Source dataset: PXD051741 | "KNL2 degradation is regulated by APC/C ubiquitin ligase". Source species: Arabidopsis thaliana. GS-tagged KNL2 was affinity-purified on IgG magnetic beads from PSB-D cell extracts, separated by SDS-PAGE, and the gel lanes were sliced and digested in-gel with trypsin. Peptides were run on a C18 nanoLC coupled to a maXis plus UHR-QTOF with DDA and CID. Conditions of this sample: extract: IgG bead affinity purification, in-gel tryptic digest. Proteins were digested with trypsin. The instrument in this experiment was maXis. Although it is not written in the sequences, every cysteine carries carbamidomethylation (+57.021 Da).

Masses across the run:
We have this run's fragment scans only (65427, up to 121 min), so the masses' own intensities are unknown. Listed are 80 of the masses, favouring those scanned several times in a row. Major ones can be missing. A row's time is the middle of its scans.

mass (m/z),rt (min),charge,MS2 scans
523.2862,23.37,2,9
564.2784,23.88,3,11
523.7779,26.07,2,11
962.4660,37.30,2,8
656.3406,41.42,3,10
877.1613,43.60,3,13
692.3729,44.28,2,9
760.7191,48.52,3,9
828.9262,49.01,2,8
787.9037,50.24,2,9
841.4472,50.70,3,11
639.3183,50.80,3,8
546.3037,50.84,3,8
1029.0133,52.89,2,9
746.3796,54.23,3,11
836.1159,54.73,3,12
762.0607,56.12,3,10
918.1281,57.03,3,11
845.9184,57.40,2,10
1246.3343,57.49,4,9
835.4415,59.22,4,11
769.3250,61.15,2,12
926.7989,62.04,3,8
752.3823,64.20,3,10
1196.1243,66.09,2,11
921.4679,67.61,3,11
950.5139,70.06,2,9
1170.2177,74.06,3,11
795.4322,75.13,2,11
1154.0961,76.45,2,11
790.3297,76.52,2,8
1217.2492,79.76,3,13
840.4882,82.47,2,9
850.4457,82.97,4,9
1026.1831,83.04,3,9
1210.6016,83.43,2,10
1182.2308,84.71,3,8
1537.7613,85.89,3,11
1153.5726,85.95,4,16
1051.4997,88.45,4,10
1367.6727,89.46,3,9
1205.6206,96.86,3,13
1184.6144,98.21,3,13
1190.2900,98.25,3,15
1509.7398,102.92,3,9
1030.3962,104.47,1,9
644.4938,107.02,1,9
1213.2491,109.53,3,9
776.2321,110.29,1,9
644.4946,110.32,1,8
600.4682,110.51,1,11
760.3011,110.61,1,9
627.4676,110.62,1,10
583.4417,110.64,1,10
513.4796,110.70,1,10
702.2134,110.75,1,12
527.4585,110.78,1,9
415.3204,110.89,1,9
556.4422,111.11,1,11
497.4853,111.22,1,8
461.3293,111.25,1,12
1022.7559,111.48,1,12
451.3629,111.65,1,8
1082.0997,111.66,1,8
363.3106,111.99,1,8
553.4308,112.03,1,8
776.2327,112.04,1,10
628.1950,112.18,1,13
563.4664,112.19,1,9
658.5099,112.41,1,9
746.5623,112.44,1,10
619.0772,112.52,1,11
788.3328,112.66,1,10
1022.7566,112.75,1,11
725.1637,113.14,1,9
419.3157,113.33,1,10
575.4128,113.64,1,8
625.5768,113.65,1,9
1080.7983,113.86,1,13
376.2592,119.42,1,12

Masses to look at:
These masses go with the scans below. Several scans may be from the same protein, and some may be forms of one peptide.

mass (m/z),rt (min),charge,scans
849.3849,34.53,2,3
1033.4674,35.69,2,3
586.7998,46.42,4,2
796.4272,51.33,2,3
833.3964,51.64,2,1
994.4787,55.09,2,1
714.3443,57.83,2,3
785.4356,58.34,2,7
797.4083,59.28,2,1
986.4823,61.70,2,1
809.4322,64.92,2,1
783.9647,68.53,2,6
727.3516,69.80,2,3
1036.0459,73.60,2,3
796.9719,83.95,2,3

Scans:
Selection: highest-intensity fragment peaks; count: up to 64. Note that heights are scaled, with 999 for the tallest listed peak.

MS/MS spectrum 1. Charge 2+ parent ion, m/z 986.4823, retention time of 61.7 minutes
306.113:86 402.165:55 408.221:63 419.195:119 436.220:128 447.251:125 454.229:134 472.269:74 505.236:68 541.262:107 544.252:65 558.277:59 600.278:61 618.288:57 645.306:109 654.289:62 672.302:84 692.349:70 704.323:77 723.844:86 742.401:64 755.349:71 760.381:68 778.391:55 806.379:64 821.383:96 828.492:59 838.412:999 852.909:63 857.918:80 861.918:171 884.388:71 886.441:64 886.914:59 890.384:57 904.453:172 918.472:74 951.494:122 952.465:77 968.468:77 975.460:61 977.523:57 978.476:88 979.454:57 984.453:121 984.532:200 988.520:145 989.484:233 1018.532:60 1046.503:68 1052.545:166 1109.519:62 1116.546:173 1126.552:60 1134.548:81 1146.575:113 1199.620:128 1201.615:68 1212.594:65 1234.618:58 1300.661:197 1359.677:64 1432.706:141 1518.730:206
Proposed sequence: EAGPVSMTFTIPMYNVSK [99%]
What each peak is:
ion	m/z
internal VSMT	419.195
b5-H2O	436.220
y4	447.251
b5	454.229
b6	541.262
b7-H2O	654.289
b7	672.302
y7-NH3	821.383
y7	838.412
y16 2+	886.441
y8	951.494
y9	1052.545
b11-H2O	1116.546
b11	1134.548
y10	1199.620
y11	1300.661
y13	1518.730

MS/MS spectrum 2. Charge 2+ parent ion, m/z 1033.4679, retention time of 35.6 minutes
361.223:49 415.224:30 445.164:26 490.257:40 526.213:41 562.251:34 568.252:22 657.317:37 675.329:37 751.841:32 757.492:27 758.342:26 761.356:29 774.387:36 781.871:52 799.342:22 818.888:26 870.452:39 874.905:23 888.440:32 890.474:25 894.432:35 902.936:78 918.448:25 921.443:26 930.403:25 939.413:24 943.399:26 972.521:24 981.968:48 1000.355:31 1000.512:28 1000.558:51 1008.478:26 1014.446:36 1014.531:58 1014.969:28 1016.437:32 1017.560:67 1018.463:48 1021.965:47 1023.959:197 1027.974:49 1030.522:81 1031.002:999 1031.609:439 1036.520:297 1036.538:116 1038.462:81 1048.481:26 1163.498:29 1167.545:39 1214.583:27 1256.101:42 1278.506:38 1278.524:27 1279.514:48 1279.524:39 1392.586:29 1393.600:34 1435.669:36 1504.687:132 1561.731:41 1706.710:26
Proposed sequence: SSSGSGVILDDCNFHESVR [90%]
What each peak is:
ion	m/z
y3	361.223
b6-H2O	445.164
y4	490.257
b7	562.251
b8-H2O	657.317
b8	675.329
y6	774.387
y7	888.440
y16 2+	902.936
b11	1018.463
y8	1048.481
y9	1163.498
y10	1278.524
y10 M+1	1279.524
y12	1504.687

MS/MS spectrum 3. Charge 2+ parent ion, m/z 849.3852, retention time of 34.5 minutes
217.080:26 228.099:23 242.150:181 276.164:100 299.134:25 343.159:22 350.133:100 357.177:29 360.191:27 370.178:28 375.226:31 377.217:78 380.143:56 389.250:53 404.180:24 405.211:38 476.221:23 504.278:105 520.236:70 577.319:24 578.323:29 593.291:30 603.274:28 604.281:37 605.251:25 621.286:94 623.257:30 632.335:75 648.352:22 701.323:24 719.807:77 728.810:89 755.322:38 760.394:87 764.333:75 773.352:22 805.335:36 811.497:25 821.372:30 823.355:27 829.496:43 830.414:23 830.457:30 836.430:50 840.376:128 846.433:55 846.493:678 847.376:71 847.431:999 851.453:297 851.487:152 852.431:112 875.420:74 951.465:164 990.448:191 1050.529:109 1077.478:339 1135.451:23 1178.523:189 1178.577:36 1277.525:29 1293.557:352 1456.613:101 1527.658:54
Proposed sequence: GLAYDTSDDQQDITR [99%]
What each peak is:
ion	m/z
internal DT	217.080
b3	242.150
y2	276.164
internal AYD	350.133
internal QDI	357.177
a4	377.217
internal YDT	380.143
y3	389.250
b4	405.211
y4	504.278
b5	520.236
a6	593.291
b6-H2O	603.274
b6	621.286
y5	632.335
y12-H2O 2+	719.807
y12 2+	728.810
y13-H2O 2+	755.322
y6	760.394
y13 2+	764.333
b8-H2O	805.335
b8	823.355
p-H2O 2+	840.376
y7	875.420
y8	990.448
y9	1077.478
y10	1178.523
y11	1293.557
y12	1456.613
y13	1527.658

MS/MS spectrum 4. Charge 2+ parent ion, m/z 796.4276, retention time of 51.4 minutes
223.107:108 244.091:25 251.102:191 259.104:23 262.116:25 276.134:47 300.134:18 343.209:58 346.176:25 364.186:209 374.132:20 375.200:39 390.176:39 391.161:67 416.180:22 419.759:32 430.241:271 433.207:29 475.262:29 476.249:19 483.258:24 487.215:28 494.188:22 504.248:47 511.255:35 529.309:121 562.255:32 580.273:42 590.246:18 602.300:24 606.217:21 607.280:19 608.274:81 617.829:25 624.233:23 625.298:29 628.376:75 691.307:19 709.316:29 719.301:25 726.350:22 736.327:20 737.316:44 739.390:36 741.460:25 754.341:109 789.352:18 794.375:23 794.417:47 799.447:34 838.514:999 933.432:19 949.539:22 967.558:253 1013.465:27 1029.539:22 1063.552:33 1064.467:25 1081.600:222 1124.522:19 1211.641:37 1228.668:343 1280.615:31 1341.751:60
Proposed sequence: SYIFNEPIVVSPAR [99%]
What each peak is:
ion	m/z
a2	223.107
internal NE	244.091
b2	251.102
internal FN	262.116
y3	343.209
b3-H2O	346.176
b3	364.186
internal IFN	375.200
internal FNE	391.161
y8 2+	419.759
y4	430.241
a4	483.258
internal IFNE	504.248
b4	511.255
y5	529.309
b5-NH3	608.274
b5	625.298
y6	628.376
a6	726.350
b6-H2O	736.327
b6-NH3	737.316
y7	741.460
b6	754.341
y8	838.514
y9-H2O	949.539
y9	967.558
b9	1063.552
y10	1081.600
y11-NH3	1211.641
y11	1228.668
y12	1341.751

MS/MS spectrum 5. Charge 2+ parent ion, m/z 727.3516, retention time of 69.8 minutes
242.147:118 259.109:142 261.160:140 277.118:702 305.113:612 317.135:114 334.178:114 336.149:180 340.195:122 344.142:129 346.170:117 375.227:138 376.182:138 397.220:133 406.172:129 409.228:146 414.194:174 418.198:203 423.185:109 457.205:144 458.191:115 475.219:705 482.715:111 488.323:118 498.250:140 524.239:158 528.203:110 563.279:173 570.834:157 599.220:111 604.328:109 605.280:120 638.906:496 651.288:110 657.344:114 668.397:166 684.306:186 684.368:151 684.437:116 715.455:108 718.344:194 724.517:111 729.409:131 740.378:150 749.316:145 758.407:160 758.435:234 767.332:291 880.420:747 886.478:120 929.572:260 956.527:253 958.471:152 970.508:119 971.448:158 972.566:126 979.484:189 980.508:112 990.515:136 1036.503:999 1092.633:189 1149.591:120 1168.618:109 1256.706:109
Proposed sequence: [Delta:H(2)C(2)]-DYLGVLNEDSFR [85%]; or anything else [15%]
What each peak is:
ion	m/z
a2	277.118
b2	305.113
internal YLG	334.178
b3	418.198
b4-H2O	457.205
b4	475.219
p-H2O 2+	718.344
y6-H2O	749.316
y6	767.332
y7	880.420
y8	979.484
y9	1036.503
y10	1149.591

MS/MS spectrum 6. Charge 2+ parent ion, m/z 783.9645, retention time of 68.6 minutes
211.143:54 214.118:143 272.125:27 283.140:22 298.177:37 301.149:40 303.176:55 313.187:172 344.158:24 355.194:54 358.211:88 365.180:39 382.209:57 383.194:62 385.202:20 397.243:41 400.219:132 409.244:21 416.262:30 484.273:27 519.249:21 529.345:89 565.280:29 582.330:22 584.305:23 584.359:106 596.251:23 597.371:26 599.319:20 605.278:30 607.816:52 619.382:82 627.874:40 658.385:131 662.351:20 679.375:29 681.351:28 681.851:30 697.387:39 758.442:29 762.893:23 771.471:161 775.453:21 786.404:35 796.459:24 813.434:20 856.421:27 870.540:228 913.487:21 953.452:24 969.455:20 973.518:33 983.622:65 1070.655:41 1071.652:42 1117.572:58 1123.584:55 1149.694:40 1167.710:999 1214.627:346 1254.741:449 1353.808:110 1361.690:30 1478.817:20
Proposed sequence: VNVSPSLVLELLQR [99%]
What each peak is:
ion	m/z
b2	214.118
internal SPS	272.125
internal NVS-H2O	283.140
internal PSL	298.177
internal NVS	301.149
y2	303.176
b3	313.187
b4-H2O	382.209
b4-NH3	383.194
internal PSLV	397.243
b4	400.219
y3	416.262
internal ELLQ	484.273
y4	529.345
b6	584.305
y10 2+	584.359
y11 2+	627.874
y5	658.385
b7-H2O	679.375
b7	697.387
y6	771.471
p-NH3 2+	775.453
b8	796.459
y7	870.540
y8	983.622
y9	1070.655
y9 M+1	1071.652
y10-H2O	1149.694
y10	1167.710
y11	1254.741
y12	1353.808

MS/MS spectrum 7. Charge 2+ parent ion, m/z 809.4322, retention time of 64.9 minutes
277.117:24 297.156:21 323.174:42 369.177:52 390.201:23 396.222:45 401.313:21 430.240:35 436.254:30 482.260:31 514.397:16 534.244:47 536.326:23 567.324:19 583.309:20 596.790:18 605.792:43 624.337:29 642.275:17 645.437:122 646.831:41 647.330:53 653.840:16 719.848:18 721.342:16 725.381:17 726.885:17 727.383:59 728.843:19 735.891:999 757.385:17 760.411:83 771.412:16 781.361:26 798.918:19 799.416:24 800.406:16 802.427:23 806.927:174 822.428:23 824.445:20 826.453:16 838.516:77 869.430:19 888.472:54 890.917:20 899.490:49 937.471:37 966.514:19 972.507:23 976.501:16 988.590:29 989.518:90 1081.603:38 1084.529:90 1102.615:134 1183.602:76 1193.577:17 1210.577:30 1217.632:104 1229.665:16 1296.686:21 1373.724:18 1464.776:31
Proposed sequence: [Delta:H(2)C(2)]-SYIFNEPIVVSPAR [30%]; or anything else [70%]
What each peak is:
ion	m/z
b2	277.117
b3	390.201
y4	430.240
y8	838.516
y10	1081.603

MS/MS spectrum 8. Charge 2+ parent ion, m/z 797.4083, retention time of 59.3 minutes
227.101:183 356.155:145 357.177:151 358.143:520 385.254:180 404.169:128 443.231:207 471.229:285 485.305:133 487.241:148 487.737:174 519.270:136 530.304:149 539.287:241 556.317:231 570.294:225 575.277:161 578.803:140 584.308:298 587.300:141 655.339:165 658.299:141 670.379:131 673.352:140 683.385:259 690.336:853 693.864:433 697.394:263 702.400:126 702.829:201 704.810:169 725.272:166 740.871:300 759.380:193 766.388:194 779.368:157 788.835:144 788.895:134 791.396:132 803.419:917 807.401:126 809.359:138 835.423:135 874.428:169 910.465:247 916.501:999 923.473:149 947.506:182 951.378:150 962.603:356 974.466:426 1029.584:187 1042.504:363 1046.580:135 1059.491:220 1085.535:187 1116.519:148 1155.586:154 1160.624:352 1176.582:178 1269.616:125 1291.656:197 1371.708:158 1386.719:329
Proposed sequence: LPNNLFEMSYPLR [90%]
What each peak is:
ion	m/z
y3	385.254
y4-H2O	530.304
y12 2+	740.871
y6	766.388
p-NH3 2+	788.895
y8	1042.504
y9	1155.586
y10	1269.616

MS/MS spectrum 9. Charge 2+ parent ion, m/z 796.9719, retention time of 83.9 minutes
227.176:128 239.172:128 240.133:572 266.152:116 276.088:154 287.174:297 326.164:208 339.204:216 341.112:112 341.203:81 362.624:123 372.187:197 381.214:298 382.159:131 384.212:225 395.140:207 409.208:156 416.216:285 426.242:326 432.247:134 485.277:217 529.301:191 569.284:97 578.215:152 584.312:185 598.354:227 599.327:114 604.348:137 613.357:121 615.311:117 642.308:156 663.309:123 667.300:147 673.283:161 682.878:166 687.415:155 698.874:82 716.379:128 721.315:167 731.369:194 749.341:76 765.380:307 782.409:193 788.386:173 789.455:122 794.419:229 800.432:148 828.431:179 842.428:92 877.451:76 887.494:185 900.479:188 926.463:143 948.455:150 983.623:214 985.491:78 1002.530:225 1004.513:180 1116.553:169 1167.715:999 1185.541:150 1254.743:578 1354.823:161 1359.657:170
Proposed sequence: [Delta:H(2)C(2)]-VNVSPSLVLELLQR [40%]; or anything else [60%]
What each peak is:
ion	m/z
b2	240.133
b3	339.204
b4-NH3	409.208
b4	426.242
y8	983.623
y10	1167.715
y11	1254.743

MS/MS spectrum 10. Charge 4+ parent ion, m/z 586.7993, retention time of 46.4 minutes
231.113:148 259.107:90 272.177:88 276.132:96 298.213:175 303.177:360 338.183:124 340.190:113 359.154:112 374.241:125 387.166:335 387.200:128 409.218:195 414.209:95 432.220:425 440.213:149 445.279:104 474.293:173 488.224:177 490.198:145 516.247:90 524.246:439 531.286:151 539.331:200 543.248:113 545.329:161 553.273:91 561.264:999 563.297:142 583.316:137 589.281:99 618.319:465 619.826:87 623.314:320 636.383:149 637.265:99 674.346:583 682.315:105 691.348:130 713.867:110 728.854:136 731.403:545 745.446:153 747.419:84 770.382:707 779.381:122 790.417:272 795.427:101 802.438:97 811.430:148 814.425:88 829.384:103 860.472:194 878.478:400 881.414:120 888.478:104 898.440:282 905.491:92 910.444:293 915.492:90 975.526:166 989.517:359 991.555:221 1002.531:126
Proposed sequence: MTQEFKPPFHVNTLIEEAGR [99%]
What each peak is:
ion	m/z
y3	303.177
internal TQE	359.154
y4-H2O	414.209
y4	432.220
b4	490.198
y5-H2O	543.248
y5	561.264
y11 2+	619.826
b5	637.265
y6	674.346
b12 2+	728.854
b13-H2O 2+	770.382
b13 2+	779.381
y14 2+	790.417
y8	888.478
y9	1002.531

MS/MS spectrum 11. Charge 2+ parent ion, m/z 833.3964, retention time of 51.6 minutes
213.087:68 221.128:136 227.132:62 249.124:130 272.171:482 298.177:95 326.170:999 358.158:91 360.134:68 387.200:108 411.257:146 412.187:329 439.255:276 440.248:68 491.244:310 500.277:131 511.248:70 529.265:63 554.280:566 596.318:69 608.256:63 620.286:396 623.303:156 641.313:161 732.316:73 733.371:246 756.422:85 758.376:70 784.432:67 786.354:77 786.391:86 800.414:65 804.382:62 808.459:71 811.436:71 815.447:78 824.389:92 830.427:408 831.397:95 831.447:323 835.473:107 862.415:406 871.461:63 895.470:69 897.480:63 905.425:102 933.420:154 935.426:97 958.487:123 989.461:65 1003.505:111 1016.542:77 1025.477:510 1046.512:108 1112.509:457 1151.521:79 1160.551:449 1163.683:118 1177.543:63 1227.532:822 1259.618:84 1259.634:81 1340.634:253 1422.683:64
Proposed sequence: [Delta:H(2)C(2)]-LGELDSYEIEGGETK [90%]
What each peak is:
ion	m/z
a3	298.177
b3	326.170
internal ELD	358.158
a4	411.257
b4	439.255
y5	491.244
b5	554.280
y6	620.286
b6-H2O	623.303
b6	641.313
y7	733.371
b7	804.382
p-H2O 2+	824.389
y8	862.415
a8	905.425
b8	933.420
y9	1025.477
b9	1046.512
y10	1112.509
y11	1227.532
y12	1340.634

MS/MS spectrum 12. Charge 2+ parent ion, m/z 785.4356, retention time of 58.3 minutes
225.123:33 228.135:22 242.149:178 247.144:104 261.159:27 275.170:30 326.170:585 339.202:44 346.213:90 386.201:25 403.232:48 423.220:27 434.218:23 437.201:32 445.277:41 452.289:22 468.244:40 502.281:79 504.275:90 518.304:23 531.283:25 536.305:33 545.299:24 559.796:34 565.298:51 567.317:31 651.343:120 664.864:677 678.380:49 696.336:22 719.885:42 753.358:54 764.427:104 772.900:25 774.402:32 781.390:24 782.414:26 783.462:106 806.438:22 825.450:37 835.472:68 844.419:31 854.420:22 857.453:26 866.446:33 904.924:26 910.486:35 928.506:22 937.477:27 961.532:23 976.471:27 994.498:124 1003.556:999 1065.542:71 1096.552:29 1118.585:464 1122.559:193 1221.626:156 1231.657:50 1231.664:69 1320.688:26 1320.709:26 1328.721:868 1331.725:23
Proposed sequence: LQPIDPAAIFTQGAK [99%]
What each peak is:
ion	m/z
b2-NH3	225.123
b2	242.149
internal IF	261.159
y3	275.170
internal PID	326.170
b3	339.202
y4-NH3	386.201
y4	403.232
internal PIDP	423.220
b4	452.289
y10 2+	502.281
y5	504.275
y11 2+	559.796
internal PIDPAA	565.298
b5	567.317
y6	651.343
y13 2+	664.864
y14-H2O 2+	719.885
y7	764.427
b8	806.438
y8	835.472
y10	1003.556
y11	1118.585
y12	1231.664
y13	1328.721

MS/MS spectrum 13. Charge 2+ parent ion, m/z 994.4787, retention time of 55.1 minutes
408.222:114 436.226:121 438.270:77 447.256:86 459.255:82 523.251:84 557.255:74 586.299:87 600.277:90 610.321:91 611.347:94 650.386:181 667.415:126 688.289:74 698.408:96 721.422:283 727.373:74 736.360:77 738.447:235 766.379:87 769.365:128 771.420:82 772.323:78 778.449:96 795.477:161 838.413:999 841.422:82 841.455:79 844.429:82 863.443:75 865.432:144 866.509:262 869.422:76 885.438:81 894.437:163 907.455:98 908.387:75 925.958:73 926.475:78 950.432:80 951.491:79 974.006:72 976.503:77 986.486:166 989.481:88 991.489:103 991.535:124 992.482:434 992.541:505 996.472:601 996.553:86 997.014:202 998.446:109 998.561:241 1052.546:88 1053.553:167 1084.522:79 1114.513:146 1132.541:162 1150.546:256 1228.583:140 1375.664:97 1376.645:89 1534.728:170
Against scan 1, this peptide measures about 15.99 Da heavier. The peaks in common include that scan's y4, y7, y8 and y9. Shifted by that mass, divided by the ion's charge: scan 1's b7 to 688.289, b11 to 1150.546, y13 to 1534.728, y16 2+ to 894.437.
Proposed sequence: EAGPVSM[Oxidation]TFTIPMYNVSK [90%]
What each peak is:
ion	m/z
y4	447.256
b6-H2O	523.251
y5	610.321
b7	688.289
y7	838.413
y16-H2O 2+	885.438
y16 2+	894.437
y8	951.491
y9	1052.546
b11-H2O	1132.541
b11	1150.546
y13	1534.728

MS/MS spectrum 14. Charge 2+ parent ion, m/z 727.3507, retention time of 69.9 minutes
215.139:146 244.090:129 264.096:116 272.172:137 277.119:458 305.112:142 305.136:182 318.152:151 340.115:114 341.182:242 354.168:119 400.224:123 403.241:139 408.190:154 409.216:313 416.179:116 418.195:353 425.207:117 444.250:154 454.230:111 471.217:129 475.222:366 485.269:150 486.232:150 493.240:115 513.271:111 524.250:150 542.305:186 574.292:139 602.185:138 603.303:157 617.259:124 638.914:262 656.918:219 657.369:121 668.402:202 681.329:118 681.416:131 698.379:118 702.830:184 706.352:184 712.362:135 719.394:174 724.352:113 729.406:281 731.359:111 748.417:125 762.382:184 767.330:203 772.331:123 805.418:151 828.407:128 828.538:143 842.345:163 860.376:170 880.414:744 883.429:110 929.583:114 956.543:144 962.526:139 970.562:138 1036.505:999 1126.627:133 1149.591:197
Same precursor as scan 5 and at about the same time. Shared peaks include scan 5's b2, b3, b4, y6, y7, y9 and y10.
Proposed sequence: [Delta:H(2)C(2)]-DYLGVLNEDSFR [90%]
What each peak is:
ion	m/z
a2	277.119
b2	305.112
y3	409.216
b3	418.195
b4	475.222
y4	524.250
b5	574.292
y6	767.330
y7	880.414
y9	1036.505
y10	1149.591

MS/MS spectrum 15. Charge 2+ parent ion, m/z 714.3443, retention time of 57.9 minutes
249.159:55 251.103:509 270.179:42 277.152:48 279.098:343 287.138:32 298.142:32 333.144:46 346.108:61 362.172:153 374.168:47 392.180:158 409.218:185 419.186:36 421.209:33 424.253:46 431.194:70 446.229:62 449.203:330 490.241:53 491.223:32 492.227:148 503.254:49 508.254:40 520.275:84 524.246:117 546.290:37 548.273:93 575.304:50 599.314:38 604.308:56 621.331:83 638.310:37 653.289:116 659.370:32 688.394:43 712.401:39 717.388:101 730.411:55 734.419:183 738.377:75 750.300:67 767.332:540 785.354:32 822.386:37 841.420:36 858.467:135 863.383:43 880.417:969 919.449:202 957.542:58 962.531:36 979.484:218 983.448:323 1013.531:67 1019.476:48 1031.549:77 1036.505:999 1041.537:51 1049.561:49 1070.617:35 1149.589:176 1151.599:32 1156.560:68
Compared with scan 14, this peptide measures about 26.01 Da lighter. Recurring here: scan 14's y3, y4, y6, y7, y9 and y10. Moved by the same mass: scan 14's b2 to 279.098, b3 to 392.180, b4 to 449.203, b5 to 548.273.
Proposed sequence: DYLGVLNEDSFR [99%]
What each peak is:
ion	m/z
internal YL-CO	249.159
a2	251.103
internal LGV	270.179
internal YL	277.152
b2	279.098
b3-H2O	374.168
b3	392.180
y3	409.218
a4	421.209
b4-H2O	431.194
b4	449.203
y8 2+	490.241
a5	520.275
y4	524.246
b5	548.273
y10 2+	575.304
y5	653.289
y6-NH3	750.300
y6	767.332
y7-NH3	863.383
y7	880.417
y8	979.484
b9	1019.476
y9	1036.505
y10	1149.589

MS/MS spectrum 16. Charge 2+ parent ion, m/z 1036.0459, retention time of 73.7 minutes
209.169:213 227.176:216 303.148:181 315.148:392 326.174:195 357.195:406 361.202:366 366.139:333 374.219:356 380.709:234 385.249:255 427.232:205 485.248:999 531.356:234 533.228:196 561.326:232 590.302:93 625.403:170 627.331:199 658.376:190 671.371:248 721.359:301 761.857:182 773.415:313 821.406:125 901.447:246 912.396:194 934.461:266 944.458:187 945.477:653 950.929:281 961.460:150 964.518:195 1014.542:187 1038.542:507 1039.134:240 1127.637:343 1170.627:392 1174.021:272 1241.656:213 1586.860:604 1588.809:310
Proposed sequence: GLWQPFTALLGDNPSIDVK [99%]
What each peak is:
ion	m/z
b3	357.195
y3	361.202
b4	485.248
y5	561.326
y6	658.376
b8	901.447
y9	944.458
b9	1014.542
b10	1127.637
y11	1170.627
y12	1241.656
y15	1586.860

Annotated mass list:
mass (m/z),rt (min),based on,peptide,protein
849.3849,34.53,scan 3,GLAYDTSDDQQDITR,RCA
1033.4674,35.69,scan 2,SSSGSGVILDDCNFHESVR,AP4M
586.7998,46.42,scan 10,MTQEFKPPFHVNTLIEEAGR,AP4M
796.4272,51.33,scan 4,SYIFNEPIVVSPAR,AP4M
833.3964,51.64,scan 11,[Delta:H(2)C(2)]-LGELDSYEIEGGETK,ATPC
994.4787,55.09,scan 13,EAGPVSM[Oxidation]TFTIPMYNVSK,AP4M
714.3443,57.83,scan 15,DYLGVLNEDSFR,AP4M
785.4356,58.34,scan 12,LQPIDPAAIFTQGAK,AP4M
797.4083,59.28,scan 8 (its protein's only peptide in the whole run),LPNNLFEMSYPLR,"Protein RETICULATA-RELATED 1, chloroplastic (A0A654G4D5) (rests on one peptide)"
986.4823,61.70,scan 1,EAGPVSMTFTIPMYNVSK,AP4M
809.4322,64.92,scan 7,[Delta:H(2)C(2)]-SYIFNEPIVVSPAR (only a guess),"AP4M, if the peptide is right"
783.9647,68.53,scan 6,VNVSPSLVLELLQR,AP4M
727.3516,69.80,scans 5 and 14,[Delta:H(2)C(2)]-DYLGVLNEDSFR,AP4M
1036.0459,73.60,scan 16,GLWQPFTALLGDNPSIDVK,ATPC
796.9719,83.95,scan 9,[Delta:H(2)C(2)]-VNVSPSLVLELLQR (only a guess),"AP4M, if the peptide is right"

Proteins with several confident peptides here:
- Scans 1, 2, 4, 5, 6, 10, 12, 13, 14 and 15: 7 peptides of AP-4 complex subunit mu (AP4M, Q9SB50). These scans cover residues 75-88, 95-106, 135-163, 248-266, 292-311 and 400-417 of its 451 residues. Scans 7 and 9 may belong here too.
- Scans 11 and 16: 2 peptides of ATP synthase subunit gamma, mitochondrial (ATPC, Q96250). These scans cover residues 85-103 and 232-246 of its 325 residues.